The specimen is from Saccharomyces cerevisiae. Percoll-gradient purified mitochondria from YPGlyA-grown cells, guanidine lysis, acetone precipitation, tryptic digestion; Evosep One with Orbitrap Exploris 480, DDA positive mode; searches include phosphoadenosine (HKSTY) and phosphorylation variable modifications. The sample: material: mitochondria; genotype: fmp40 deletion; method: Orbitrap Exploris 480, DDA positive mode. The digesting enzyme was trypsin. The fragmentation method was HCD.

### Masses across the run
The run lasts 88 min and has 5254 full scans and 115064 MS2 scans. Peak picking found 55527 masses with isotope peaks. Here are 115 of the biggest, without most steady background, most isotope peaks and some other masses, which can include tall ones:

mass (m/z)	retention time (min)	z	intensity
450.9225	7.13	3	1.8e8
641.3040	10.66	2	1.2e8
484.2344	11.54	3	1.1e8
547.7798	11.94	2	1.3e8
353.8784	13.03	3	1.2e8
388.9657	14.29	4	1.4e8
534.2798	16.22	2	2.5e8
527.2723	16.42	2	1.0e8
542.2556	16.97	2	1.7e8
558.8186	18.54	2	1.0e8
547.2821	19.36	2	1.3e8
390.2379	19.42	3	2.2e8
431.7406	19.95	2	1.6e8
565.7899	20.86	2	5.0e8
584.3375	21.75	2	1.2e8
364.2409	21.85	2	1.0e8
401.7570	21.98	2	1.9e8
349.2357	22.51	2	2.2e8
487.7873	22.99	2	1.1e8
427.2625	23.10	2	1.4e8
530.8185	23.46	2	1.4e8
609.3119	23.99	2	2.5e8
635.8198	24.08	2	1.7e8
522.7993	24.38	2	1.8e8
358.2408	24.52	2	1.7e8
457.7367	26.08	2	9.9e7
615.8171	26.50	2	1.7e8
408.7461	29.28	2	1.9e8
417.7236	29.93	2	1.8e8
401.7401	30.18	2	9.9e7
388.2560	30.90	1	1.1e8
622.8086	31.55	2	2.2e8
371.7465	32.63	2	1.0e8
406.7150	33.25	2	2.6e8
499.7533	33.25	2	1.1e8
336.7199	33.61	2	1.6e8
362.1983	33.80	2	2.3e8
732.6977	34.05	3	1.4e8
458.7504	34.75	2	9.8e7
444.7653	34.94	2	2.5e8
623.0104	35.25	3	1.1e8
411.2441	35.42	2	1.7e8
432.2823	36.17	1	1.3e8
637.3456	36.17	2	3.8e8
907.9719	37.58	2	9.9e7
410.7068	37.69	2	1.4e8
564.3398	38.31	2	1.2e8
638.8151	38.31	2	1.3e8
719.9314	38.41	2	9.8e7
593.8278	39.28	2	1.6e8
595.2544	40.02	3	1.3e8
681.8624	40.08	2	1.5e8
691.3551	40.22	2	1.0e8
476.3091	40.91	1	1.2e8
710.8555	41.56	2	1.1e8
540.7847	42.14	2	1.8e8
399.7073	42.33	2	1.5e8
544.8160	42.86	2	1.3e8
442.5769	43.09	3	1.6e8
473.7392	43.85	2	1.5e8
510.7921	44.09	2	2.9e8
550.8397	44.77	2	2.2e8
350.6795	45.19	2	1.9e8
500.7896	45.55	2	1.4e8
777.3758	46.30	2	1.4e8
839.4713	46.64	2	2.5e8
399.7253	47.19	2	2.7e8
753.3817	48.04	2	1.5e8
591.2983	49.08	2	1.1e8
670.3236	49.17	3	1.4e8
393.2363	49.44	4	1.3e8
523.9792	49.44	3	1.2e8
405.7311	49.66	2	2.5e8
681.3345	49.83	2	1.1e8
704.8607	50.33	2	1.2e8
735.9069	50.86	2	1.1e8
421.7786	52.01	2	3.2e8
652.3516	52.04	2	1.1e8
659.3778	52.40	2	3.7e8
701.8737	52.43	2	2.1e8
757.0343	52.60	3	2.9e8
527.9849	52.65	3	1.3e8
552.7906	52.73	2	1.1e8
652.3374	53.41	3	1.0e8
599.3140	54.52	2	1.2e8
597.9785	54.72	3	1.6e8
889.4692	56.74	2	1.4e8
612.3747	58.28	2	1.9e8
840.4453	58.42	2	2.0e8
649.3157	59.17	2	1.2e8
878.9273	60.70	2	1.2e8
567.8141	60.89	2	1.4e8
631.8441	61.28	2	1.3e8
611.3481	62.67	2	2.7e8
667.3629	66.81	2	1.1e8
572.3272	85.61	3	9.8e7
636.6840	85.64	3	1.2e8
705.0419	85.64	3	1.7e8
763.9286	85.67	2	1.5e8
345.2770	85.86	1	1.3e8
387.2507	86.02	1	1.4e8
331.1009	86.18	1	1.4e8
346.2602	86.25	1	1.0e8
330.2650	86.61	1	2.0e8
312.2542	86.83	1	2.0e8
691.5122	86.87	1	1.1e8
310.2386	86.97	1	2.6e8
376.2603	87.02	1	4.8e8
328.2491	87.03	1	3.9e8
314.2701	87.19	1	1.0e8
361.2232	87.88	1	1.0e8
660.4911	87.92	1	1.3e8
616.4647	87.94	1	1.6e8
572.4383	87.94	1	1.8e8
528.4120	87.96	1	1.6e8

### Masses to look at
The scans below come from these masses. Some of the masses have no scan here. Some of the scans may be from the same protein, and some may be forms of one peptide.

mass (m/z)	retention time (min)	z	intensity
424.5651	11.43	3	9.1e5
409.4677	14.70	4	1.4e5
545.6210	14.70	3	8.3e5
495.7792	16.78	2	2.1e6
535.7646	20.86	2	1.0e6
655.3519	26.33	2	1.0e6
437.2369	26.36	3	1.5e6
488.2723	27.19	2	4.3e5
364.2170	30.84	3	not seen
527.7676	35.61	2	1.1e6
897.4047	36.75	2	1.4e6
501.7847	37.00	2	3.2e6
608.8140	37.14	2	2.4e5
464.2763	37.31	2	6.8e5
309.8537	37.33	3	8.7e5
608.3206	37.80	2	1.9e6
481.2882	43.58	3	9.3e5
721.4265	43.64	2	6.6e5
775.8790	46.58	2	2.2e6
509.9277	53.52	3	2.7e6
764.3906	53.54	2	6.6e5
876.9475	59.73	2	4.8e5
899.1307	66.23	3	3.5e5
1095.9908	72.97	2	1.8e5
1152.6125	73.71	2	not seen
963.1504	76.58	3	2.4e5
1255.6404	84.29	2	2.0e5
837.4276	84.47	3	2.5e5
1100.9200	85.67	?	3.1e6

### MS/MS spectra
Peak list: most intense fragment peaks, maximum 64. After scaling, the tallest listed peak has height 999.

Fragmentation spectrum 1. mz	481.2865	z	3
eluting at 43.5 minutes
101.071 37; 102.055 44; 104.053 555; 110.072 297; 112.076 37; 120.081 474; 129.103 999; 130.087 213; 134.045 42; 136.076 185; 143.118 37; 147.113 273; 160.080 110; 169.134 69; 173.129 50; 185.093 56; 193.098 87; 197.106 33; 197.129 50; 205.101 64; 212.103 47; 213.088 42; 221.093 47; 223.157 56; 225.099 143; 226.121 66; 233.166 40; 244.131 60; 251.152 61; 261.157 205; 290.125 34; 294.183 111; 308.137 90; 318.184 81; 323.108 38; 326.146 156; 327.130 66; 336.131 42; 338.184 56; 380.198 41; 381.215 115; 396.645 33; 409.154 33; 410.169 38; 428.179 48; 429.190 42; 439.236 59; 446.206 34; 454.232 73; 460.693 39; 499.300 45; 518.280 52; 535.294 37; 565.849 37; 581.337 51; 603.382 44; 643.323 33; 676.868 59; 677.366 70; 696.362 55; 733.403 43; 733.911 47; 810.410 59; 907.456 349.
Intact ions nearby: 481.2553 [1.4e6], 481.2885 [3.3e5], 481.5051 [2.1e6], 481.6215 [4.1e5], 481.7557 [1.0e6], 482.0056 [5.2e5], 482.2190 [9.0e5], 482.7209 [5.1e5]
Annotation:
147.113,y1+ +K
294.183,y2+ +F
197.129,y3++ +V
565.849,y10++
213.088,b2+ +DP
129.103,y1-H2O+
130.087,y1-NH3+
185.093,a2+
101.071,imm. Q
120.081,imm. F
Proposed peptides:
  DPVSLAQKPIVFK	0.99

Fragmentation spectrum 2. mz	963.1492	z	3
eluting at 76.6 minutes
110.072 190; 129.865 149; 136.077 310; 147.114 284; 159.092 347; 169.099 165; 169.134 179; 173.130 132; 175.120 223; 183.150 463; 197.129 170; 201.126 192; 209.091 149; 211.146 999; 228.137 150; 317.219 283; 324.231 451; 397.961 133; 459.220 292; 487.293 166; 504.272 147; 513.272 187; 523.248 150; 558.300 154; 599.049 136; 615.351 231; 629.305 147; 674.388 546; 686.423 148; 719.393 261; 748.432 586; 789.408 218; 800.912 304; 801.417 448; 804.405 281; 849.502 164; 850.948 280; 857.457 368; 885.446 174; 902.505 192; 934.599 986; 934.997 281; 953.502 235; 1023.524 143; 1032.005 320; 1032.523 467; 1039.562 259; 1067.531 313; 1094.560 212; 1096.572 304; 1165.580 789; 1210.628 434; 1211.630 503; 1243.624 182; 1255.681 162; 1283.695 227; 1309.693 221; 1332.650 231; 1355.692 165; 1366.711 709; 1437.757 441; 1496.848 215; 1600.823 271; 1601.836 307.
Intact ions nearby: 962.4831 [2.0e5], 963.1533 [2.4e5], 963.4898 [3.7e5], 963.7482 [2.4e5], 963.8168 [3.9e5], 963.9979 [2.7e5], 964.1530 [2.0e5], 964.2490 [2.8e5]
Annotation:
147.114,y1+ +K
317.219,y3+ +GL
789.408,y7+
1332.650,y12+
1032.005,y18++
1067.531,y19++ +A
1165.580,y21++ +PV
459.220,b5+
110.072,imm. H
136.077,imm. Y
Proposed peptides:
  VASSNVPVAPYEEVITHGFTLDEN(+0.98)GLK	0.85

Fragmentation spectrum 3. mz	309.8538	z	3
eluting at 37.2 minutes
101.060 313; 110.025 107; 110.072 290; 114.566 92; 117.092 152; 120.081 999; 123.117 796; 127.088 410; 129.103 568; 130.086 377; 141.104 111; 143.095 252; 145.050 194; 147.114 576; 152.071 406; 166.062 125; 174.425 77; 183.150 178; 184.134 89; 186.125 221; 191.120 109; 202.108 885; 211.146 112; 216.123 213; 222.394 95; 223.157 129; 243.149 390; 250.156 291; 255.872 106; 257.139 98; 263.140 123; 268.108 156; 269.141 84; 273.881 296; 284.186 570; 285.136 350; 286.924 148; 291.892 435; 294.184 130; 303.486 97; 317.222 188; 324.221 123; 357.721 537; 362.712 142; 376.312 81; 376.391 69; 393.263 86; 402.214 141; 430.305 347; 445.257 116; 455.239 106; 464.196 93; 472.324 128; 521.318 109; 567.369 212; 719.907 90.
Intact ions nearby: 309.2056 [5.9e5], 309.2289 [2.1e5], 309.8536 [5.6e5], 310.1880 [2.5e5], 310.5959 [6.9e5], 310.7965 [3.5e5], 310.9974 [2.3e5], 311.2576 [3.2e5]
Annotation:
147.114,y1+ +K
317.222,y3+ +GL
430.305,y4+ +I
567.369,y5+ +H
284.186,y5++
357.721,y6++ +F
129.103,y1-H2O+
130.086,y1-NH3+
186.125,a2+
110.072,imm. H
120.081,imm. F
Proposed peptides:
  NVFHIGLK	0.99

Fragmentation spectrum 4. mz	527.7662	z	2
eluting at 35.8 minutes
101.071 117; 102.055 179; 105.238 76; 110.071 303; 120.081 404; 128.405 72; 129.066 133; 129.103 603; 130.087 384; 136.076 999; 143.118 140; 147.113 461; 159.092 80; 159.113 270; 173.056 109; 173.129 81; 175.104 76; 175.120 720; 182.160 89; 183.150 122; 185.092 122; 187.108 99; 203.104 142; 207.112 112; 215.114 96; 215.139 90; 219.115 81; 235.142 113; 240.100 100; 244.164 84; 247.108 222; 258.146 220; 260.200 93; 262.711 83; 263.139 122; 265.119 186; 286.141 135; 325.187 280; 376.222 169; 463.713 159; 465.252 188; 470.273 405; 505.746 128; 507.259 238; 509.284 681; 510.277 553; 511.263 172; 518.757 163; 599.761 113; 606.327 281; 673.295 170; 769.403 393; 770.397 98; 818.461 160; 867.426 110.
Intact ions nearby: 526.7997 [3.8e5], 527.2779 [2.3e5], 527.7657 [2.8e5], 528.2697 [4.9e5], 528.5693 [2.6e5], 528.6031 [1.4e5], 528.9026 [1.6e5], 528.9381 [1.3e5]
Annotation:
147.113,y1+ +K
376.222,y3+ +TQ
507.259,y4+ +M
606.327,y5+ +V
769.403,y6+ +Y
173.056,b2+ +DG
286.141,b3+ +L
129.103,y1-H2O+
130.087,y1-NH3+
258.146,a3+
518.757,prec-H2O++
101.071,imm. Q
136.076,imm. Y
Proposed peptides:
  DGLYVMTQK	0.99

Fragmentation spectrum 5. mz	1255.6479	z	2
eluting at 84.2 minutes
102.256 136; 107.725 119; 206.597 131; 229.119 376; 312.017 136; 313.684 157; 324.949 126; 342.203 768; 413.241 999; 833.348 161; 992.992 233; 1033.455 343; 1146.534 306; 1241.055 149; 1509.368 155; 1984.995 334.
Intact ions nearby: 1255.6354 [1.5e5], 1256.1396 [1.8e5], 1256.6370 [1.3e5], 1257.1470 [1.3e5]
Annotation:
1033.455,y9+
1146.534,y10+ +L
992.992,y18++
229.119,b2+ +DL
342.203,b3+ +I
413.241,b4+ +A
Proposed peptides:
  DLIAIPNSELNALLAEQQDEEGK	0.90

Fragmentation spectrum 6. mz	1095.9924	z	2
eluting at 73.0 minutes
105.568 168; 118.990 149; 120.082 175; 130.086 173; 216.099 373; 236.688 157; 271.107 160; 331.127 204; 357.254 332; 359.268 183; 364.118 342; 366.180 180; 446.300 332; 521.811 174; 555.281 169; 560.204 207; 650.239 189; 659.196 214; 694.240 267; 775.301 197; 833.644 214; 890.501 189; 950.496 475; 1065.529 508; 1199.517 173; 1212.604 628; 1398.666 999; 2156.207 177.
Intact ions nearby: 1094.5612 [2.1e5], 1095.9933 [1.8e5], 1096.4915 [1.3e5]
Annotation:
359.268,y3+ +VIK
446.300,y4+ +S
950.496,y9+
1065.529,y10+ +D
1212.604,y11+ +F
216.099,b2+ +SQ
331.127,b3+ +D
694.240,b6+ +TM(+15.99)D
130.086,y1-NH3+
775.301,b7-H2O+
364.118,int. DTM(+15.99)
120.082,imm. F
Proposed peptides:
  SQDTM(+15.99)DVWFDSGSSWSVIK	0.99

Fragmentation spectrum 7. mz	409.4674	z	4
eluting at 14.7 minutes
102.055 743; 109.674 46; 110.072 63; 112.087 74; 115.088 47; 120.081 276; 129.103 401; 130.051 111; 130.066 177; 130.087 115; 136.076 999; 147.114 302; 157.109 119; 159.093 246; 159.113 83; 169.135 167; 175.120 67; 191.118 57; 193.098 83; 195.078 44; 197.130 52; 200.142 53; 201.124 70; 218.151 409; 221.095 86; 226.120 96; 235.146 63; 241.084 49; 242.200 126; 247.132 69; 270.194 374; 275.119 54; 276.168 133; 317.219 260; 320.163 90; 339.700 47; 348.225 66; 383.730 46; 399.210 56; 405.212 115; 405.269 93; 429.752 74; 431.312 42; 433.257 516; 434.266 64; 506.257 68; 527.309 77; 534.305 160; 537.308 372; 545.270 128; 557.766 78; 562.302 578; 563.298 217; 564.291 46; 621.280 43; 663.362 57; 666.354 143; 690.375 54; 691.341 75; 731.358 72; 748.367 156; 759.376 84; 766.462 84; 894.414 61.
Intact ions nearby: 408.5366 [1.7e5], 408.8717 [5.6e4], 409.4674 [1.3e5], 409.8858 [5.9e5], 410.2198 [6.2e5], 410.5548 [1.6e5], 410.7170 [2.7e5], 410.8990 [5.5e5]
Annotation:
175.120,y1+ +R
276.168,y2+ +T
405.212,y3+ +E
506.257,y4+ +T
399.210,b3+ +RQN
527.309,b4+ +K
157.109,y1-H2O+
545.270,y5-H2O+
731.358,y6-H2O+
894.414,y7-H2O+
102.055,imm. E
112.087,imm. R-NH3
136.076,imm. Y
159.093,imm. W
Proposed peptides:
  RQNKPVYWGTETR	0.99

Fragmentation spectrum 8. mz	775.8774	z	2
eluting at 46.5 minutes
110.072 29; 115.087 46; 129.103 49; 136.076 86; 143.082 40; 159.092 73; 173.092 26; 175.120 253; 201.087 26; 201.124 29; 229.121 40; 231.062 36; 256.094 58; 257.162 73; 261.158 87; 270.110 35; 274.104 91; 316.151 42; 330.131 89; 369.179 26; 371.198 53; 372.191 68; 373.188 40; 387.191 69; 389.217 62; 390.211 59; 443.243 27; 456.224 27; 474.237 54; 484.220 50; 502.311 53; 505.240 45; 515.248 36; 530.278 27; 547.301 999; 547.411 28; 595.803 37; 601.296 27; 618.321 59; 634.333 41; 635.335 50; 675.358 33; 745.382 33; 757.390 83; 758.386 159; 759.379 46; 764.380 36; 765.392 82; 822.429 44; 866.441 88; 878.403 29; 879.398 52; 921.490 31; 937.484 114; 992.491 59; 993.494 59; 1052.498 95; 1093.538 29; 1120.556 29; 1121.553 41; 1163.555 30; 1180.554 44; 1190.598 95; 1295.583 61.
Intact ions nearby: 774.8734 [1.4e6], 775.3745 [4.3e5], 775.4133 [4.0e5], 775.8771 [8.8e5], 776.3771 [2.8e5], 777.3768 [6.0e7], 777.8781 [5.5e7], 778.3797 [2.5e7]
Annotation:
175.120,y1+ +R
390.211,y3+ +TN
505.240,y4+ +D
618.321,y5+ +L
765.392,y6+ +F
866.441,y7+ +T
937.484,y8+ +A
1052.498,y9+ +D
1180.554,y10+ +Q
1295.583,y11+ +D
143.082,b2+ +AA
371.198,b4+ +LD
373.188,y3-NH3+
601.296,y5-NH3+
1163.555,y10-NH3+
115.087,a2+
Proposed peptides:
  AALDQDATFLDTNR	0.99

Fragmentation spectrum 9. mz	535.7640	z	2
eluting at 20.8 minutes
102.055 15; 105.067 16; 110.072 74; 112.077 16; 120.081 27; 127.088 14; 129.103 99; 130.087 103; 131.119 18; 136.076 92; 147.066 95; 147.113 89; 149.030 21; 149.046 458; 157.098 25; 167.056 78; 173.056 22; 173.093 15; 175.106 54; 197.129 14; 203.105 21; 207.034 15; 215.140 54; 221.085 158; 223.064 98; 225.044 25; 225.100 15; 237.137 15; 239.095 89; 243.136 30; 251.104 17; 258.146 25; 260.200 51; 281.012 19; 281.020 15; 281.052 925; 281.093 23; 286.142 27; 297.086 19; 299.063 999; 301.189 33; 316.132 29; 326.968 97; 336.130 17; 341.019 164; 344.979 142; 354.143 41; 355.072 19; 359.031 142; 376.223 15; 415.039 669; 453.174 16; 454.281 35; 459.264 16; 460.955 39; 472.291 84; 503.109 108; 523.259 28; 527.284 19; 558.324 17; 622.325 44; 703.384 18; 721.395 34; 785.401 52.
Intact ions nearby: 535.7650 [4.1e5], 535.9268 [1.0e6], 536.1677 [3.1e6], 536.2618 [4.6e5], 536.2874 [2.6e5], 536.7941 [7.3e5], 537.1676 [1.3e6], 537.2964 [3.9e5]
Against scan 4, the neutral mass is about 16.00 Da heavier. Shared peaks include that scan's b2+, b3+, y1+ and y3+. Shifted by that mass: scan 4's y4+ to 523.259, y5+ to 622.325, y6+ to 785.401.
Annotation:
147.113,y1+ +K
376.223,y3+ +TQ
523.259,y4+ +M(+15.99)
622.325,y5+ +V
785.401,y6+ +Y
173.056,b2+ +DG
286.142,b3+ +L
129.103,y1-H2O+
130.087,y1-NH3+
721.395,y6-CH4SO+
258.146,a3+
136.076,imm. Y
Proposed peptides:
  DGLYVM(+15.99)TQK	0.90

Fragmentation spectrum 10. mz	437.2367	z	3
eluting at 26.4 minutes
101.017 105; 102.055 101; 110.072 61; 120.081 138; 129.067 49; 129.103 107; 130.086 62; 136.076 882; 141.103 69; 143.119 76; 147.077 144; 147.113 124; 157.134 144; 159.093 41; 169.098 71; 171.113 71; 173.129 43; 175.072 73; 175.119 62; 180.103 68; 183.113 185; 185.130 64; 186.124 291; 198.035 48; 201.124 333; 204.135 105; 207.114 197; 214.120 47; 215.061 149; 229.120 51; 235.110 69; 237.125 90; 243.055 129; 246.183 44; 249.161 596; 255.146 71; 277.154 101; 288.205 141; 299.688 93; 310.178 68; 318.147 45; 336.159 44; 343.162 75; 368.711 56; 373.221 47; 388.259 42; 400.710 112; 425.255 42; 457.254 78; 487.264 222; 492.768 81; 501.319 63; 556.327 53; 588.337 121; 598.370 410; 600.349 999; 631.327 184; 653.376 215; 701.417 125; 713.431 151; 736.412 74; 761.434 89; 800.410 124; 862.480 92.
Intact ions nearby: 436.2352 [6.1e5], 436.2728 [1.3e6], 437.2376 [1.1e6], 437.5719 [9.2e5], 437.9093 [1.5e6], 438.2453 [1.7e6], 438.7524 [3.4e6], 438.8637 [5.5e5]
Annotation:
147.113,y1+ +K
501.319,y4+ +TRP
598.370,y5+ +P
299.688,y5++
761.434,y6+ +Y
862.480,y7+ +T
214.120,b2+ +NV
129.103,y1-H2O+
130.086,y1-NH3+
186.124,a2+
318.147,int. SFT-H2O
336.159,int. SFT
120.081,imm. F
136.076,imm. Y
Proposed peptides:
  NVSFTYPTRPK	0.99

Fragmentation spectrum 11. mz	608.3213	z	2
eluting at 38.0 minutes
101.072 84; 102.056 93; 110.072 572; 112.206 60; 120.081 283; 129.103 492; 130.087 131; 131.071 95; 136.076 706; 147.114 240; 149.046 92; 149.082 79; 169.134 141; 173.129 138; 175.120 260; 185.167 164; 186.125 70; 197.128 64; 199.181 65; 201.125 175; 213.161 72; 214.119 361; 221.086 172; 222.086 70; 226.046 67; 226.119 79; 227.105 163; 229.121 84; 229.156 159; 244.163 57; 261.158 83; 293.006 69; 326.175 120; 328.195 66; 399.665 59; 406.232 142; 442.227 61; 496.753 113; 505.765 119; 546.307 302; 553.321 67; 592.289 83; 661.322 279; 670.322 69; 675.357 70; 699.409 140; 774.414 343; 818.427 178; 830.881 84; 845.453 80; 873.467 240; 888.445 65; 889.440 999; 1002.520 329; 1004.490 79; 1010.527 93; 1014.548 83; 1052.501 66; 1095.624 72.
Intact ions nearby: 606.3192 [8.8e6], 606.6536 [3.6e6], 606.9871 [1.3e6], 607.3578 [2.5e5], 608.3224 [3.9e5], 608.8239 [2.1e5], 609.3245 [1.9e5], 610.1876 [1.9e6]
Annotation:
175.120,y1+ +R
546.307,y5+
661.322,y6+ +D
774.414,y7+ +L
889.440,y8+ +D
1002.520,y9+ +I
214.119,b3+ +GGV
442.227,b5+ +ID
328.195,y3-NH3+
186.125,a3+
Proposed peptides:
  GGVIDLDNSVAR	0.99

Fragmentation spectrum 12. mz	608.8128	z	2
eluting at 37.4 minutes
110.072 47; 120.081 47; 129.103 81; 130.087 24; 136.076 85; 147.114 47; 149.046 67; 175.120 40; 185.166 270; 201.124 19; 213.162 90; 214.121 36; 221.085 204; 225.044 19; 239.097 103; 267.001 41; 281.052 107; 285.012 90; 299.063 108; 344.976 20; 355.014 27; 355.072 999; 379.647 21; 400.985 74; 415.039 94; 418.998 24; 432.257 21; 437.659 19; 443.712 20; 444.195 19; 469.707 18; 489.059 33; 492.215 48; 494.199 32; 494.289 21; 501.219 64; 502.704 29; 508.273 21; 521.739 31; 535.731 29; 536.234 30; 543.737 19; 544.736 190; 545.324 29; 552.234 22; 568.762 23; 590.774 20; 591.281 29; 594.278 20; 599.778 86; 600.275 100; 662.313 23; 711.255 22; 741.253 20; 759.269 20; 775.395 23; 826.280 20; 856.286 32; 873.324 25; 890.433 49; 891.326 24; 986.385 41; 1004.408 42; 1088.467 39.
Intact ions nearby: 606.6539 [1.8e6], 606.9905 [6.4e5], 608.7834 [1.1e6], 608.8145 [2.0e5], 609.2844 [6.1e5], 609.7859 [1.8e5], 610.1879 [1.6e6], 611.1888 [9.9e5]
Compared with scan 11, the neutral mass is about 0.98 Da heavier. Recurring here: scan 11's b3+ and y1+. Moved by the same mass: that scan's y6+ to 662.313, y7+ to 775.395, y8+ to 890.433.
Annotation:
175.120,y1+ +R
432.257,y4+ +SVA
662.313,y6+ +DN(+0.98)
775.395,y7+ +L
890.433,y8+ +D
214.121,b3+ +GGV
Proposed peptides:
  GGVIDLDN(+0.98)SVAR	0.65

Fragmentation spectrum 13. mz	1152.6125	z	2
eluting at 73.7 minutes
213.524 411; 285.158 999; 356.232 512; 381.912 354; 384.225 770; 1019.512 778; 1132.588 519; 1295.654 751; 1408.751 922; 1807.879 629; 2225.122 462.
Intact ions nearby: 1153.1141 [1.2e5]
Annotation:
1019.512,y9+
1132.588,y10+ +L
1295.654,y11+ +Y
1408.751,y12+ +I
1807.879,y17+
285.158,b3+ +LGN
384.225,b4+ +V
356.232,a4+
Proposed peptides:
  LGNVLGGDAVIYLNVDNETLSK	0.90

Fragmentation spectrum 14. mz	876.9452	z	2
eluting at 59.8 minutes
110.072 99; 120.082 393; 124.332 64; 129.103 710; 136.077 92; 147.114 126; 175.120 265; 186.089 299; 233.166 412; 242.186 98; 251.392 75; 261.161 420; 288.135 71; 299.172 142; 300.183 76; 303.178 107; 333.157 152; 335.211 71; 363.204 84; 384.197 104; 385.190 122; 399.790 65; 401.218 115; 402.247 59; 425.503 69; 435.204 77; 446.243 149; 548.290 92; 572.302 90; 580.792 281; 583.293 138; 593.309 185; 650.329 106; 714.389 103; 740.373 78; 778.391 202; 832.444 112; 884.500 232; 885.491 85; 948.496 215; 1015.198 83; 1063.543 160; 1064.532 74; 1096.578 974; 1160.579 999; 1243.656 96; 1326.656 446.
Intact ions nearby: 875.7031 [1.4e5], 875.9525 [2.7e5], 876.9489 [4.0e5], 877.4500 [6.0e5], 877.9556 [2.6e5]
Annotation:
175.120,y1+ +R
303.178,y3+ +GA
402.247,y4+ +V
650.329,y6+ +TM(+15.99)
778.391,y7+ +Q
948.496,y9+ +GL
1160.579,y11+ +PD
580.792,y11++
261.161,b2+ +FL
446.243,b4+ +AN
593.309,b5+ +F
714.389,y7-CH4SO+
884.500,y9-CH4SO+
1096.578,y11-CH4SO+
233.166,a2+
186.089,int. AN
299.172,int. LAN
333.157,int. ANF
120.082,imm. F
Proposed peptides:
  FLANFPDGLQTM(+15.99)VGAR	0.99

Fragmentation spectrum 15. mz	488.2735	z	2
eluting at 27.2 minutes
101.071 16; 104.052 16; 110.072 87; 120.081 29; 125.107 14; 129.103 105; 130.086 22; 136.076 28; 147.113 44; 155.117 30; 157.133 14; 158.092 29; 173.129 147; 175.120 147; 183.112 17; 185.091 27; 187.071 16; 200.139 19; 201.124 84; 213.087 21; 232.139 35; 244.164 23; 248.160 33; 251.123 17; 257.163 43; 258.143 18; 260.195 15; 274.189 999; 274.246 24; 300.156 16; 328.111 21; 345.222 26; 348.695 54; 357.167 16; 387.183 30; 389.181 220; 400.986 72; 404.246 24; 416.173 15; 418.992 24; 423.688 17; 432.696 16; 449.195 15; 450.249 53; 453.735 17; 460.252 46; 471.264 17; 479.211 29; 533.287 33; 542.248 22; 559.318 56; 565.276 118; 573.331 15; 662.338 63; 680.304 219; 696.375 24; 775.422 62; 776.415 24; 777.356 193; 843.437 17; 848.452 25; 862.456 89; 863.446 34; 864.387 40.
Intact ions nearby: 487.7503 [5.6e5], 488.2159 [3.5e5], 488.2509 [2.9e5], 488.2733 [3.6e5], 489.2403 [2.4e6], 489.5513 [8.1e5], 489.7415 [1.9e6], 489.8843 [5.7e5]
Annotation:
147.113,y1+ +K
248.160,y2+ +T
404.246,y4+ +GV
533.287,y5+ +E
662.338,y6+ +E
775.422,y7+ +L
862.456,y8+ +S
201.124,b2+ +LS
129.103,y1-H2O+
130.086,y1-NH3+
258.143,y5-H2O++
183.112,b2-H2O+
173.129,a2+
Proposed peptides:
  LSLEEGVTK	0.99

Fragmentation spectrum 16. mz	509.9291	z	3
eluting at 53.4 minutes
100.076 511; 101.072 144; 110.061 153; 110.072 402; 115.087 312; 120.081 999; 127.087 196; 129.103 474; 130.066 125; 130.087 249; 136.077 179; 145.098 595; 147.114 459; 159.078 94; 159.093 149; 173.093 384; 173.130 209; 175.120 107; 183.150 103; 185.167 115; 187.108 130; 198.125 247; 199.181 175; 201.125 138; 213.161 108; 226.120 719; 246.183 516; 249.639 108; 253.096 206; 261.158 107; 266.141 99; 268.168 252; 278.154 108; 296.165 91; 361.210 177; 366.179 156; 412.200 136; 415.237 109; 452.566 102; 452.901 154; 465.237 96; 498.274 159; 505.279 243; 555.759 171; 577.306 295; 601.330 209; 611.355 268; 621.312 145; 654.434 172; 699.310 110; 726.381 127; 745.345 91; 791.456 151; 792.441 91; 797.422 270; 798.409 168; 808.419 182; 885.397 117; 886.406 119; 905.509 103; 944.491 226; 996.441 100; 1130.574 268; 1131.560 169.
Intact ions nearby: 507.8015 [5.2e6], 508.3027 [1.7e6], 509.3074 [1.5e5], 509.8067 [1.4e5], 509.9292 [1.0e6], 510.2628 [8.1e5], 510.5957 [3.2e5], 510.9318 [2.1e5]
Annotation:
147.114,y1+ +K
246.183,y2+ +V
361.210,y3+ +D
498.274,y4+ +H
249.639,y4++
611.355,y5+ +L
726.381,y6+ +D
797.422,y7+ +A
944.491,y8+ +F
1130.574,y9+ +W
452.566,y11+++ +PQ
173.093,b2+ +AT
129.103,y1-H2O+
130.087,y1-NH3+
621.312,y10-NH3++
145.098,a2+
366.179,int. DLH
412.200,int. PQW
101.072,imm. Q
110.072,imm. H
120.081,imm. F
159.093,imm. W
452.901,y11+++ M+1
Proposed peptides:
  ATPQWFADLHDVK	0.99

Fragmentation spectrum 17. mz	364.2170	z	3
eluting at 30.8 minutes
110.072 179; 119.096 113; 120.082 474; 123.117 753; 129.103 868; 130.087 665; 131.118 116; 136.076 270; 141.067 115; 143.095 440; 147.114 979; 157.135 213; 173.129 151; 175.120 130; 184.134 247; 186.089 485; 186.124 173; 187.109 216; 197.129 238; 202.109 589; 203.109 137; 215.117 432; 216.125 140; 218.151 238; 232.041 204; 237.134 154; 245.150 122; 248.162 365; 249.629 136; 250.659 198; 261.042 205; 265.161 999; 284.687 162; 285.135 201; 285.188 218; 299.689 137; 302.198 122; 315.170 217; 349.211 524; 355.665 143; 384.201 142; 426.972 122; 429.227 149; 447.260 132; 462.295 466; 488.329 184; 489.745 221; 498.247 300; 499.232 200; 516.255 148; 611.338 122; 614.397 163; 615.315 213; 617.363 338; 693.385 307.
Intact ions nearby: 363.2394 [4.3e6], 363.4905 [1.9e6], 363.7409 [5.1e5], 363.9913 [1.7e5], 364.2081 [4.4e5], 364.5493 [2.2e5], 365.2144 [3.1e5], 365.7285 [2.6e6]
Annotation:
147.114,y1+ +K
248.162,y2+ +T
349.211,y3+ +T
462.295,y4+ +L
429.227,b3+ +KWN
215.117,b3++
516.255,b4+ +S
129.103,y1-H2O+
130.087,y1-NH3+
498.247,b4-H2O+
499.232,b4-NH3+
249.629,b4-H2O++
611.338,b5-H2O+
315.170,int. NSL
Proposed peptides:
  KWNSLLTTK	0.99

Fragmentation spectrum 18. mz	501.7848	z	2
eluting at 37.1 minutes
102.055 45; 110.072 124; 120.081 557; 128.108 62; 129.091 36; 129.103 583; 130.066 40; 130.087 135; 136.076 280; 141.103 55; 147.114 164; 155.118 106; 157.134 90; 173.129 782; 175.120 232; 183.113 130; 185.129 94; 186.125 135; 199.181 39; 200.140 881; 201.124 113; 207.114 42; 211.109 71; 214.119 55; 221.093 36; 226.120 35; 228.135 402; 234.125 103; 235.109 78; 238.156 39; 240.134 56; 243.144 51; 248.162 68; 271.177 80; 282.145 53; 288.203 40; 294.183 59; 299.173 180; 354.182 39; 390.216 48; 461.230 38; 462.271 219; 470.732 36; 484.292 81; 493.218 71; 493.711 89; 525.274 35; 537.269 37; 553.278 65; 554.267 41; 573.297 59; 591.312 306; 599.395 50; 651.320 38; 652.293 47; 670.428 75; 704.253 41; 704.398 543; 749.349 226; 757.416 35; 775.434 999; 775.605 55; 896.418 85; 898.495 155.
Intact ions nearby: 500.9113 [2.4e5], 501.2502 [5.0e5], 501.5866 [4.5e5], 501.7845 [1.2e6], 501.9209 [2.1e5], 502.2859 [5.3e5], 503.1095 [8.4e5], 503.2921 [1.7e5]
Annotation:
175.120,y1+ +R
462.271,y4+ +SIS
591.312,y5+ +E
704.398,y6+ +L
775.434,y7+ +A
228.135,b2+ +NL
299.173,b3+ +A
573.297,y5-H2O+
757.416,y7-H2O+
211.109,b2-NH3+
282.145,b3-NH3+
200.140,a2+
271.177,a3+
157.134,int. LA-CO
173.129,int. SI-CO
183.113,int. SI-H2O
185.129,int. LA
201.124,int. SI
102.055,imm. E
Proposed peptides:
  NLALESISR	0.98

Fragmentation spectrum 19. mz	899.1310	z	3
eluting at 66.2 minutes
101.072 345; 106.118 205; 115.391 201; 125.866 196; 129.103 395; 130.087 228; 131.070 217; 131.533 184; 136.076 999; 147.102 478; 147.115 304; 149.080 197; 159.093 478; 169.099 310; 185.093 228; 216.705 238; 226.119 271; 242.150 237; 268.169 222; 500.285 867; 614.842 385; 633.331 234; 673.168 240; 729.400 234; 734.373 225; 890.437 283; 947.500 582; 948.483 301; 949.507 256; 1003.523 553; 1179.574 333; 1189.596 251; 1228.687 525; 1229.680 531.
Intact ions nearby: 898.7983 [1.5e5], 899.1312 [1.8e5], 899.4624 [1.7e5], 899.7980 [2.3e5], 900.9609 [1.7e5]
Annotation:
147.115,y1+ +K
500.285,y4+ +PQQ
947.500,y8+
1228.687,y11+ +PAI
614.842,y11++
890.437,b8+
1003.523,b9+ +L
1189.596,b10+ +W
129.103,y1-H2O+
130.087,y1-NH3+
169.099,int. PA
226.119,int. PQ
242.150,int. AIG
101.072,imm. Q
136.076,imm. Y
159.093,imm. W
1229.680,y11+ M+1
Proposed peptides:
  KTGVM(+15.99)DIELWNYPAIGYNLPQQK picked at isotope +1	0.90

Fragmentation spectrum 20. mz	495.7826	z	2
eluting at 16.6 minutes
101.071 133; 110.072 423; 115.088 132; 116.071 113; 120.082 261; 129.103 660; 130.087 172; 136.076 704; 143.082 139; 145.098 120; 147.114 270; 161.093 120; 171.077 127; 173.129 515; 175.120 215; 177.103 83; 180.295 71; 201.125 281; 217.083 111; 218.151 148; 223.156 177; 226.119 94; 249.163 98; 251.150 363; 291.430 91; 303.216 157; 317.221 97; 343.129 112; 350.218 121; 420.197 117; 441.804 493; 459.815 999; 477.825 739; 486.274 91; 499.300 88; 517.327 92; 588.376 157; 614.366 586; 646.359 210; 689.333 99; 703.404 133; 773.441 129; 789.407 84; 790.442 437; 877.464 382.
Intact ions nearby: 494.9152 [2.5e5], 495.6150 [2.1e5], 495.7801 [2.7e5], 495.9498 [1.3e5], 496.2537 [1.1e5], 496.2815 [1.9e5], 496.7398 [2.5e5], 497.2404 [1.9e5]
Annotation:
147.114,y1+ +K
218.151,y2+ +A
317.221,y3+ +V
588.376,y6+ +ASI
703.404,y7+ +D
790.442,y8+ +S
877.464,y9+ +S
201.125,b2+ +LS
129.103,y1-H2O+
130.087,y1-NH3+
173.129,a2+
Proposed peptides:
  LSSDASIVAK	0.90

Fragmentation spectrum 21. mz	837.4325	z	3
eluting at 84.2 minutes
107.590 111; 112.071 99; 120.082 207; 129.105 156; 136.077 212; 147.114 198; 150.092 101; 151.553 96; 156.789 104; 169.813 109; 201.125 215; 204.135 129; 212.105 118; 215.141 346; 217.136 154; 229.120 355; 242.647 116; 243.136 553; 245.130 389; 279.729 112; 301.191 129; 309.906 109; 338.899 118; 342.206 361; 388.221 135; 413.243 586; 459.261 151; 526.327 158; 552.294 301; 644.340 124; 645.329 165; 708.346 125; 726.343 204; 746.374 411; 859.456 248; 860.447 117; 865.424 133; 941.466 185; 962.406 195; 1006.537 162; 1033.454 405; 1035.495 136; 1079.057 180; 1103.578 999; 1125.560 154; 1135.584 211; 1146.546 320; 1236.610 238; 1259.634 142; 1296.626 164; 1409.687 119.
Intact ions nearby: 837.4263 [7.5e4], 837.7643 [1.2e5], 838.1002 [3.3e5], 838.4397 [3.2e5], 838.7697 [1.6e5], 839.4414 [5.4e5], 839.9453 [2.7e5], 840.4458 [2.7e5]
Same neutral mass as scan 5, in a different charge state and at about the same time. The peaks in common include scan 5's b2+, b3+, b4+, y9+ and y10+.
Annotation:
147.114,y1+ +K
204.135,y2+ +G
962.406,y8+
1033.454,y9+ +A
1146.546,y10+ +L
1259.634,y11+ +L
229.120,b2+ +DL
342.206,b3+ +I
413.243,b4+ +A
526.327,b5+ +I
129.105,y1-H2O+
201.125,a2+
Proposed peptides:
  DLIAIPNSELNALLAEQQDEEGK	0.90

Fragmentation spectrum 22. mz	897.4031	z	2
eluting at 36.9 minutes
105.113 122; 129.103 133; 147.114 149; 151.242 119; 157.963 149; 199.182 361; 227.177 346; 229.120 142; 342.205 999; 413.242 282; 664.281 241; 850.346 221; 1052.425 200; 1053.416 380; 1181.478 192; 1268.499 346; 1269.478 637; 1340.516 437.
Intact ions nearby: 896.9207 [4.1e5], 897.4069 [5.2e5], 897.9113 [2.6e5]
Annotation:
147.114,y1+ +K
664.281,y6+
850.346,y8+ +GE
1052.425,y10+ +SD
1268.499,y12+ +SE
227.177,b2+ +LL
342.205,b3+ +D
129.103,y1-H2O+
199.182,a2+
229.120,int. LD
413.242,int. LDLA
Proposed peptides:
  LLDLASESDGEDEEGSK	0.90

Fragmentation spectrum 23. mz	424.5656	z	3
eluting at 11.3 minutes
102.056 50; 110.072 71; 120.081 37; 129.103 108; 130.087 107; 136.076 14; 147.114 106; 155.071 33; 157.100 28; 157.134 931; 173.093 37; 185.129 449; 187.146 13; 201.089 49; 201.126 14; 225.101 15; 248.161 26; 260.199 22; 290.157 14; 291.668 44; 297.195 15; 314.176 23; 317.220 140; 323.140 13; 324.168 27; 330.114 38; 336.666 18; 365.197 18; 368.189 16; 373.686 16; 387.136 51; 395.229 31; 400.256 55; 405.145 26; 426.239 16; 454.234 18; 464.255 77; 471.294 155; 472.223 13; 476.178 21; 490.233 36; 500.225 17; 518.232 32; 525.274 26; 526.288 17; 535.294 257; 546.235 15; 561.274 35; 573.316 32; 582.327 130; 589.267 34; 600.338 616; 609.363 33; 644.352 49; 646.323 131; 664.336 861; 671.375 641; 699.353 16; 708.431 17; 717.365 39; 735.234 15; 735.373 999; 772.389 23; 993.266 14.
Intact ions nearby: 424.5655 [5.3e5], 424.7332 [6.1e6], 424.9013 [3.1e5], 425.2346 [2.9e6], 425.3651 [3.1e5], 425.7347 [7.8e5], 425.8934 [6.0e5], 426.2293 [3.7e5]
Annotation:
147.114,y1+ +K
248.161,y2+ +T
395.229,y3+ +F
609.363,y5+ +TI
708.431,y6+ +V
535.294,y9++ +HSH
129.103,y1-H2O+
130.087,y1-NH3+
526.288,y9-H2O++
373.686,b7-H2O++
110.072,imm. H
120.081,imm. F
Proposed peptides:
  TTHSHVTIFTK	0.90

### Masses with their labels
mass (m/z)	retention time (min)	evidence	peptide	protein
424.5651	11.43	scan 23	TTHSHVTIFTK	ISM1
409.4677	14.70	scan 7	RQNKPVYWGTETR	ISM1
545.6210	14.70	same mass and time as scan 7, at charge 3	RQNKPVYWGTETR	ISM1
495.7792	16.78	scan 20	LSSDASIVAK	MDL1
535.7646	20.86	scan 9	DGLYVM(+15.99)TQK	LAP3
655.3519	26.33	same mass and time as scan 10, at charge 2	NVSFTYPTRPK	MDL1
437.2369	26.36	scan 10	NVSFTYPTRPK	MDL1
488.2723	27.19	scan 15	LSLEEGVTK	ISM1
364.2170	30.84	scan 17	KWNSLLTTK	LAP3
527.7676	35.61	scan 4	DGLYVMTQK	LAP3
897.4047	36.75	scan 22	LLDLASESDGEDEEGSK	MDL1
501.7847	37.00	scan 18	NLALESISR	ISM1
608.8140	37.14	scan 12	GGVIDLDN(+0.98)SVAR (uncertain)	MDL1, if the peptide is right
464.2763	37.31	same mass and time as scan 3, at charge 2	NVFHIGLK	MDL1
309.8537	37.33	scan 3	NVFHIGLK	MDL1
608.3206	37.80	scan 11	GGVIDLDNSVAR	MDL1
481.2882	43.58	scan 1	DPVSLAQKPIVFK	MDL1
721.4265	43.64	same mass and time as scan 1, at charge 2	DPVSLAQKPIVFK	MDL1
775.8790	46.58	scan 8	AALDQDATFLDTNR	MDL1
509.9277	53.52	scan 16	ATPQWFADLHDVK	ISM1
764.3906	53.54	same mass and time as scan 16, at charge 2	ATPQWFADLHDVK	ISM1
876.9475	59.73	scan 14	FLANFPDGLQTM(+15.99)VGAR	MDL1
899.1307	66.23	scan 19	KTGVM(+15.99)DIELWNYPAIGYNLPQQK picked at isotope +1	LAP3
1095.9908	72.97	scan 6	SQDTM(+15.99)DVWFDSGSSWSVIK	ISM1
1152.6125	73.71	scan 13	LGNVLGGDAVIYLNVDNETLSK	LAP3
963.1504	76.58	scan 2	VASSNVPVAPYEEVITHGFTLDEN(+0.98)GLK	ISM1
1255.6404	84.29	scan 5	DLIAIPNSELNALLAEQQDEEGK	MDL1
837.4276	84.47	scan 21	DLIAIPNSELNALLAEQQDEEGK	MDL1
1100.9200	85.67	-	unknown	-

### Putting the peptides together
- Scans 1, 3, 5, 8, 10, 11, 14, 20, 21 and 22: 9 peptides of ATP-dependent permease MDL1, mitochondrial (MDL1, P33310). These scans cover residues 127-143, 195-208, 216-225, 324-331, 423-446, 555-570 and 659-693 of its 695 residues. Scan 12 may belong here too.
- Scans 2, 6, 7, 15, 16, 18 and 23: 7 peptides of Isoleucine--tRNA ligase, mitochondrial (ISM1, P48526). These scans cover residues 217-229, 470-491, 585-603, 642-668 and 902-921 of its 1002 residues.
- Scans 4, 9, 13, 17 and 19: 4 peptides of Cysteine proteinase 1, mitochondrial (LAP3, Q01532). These scans cover residues 204-212, 317-338, 363-385 and 430-438 of its 483 residues.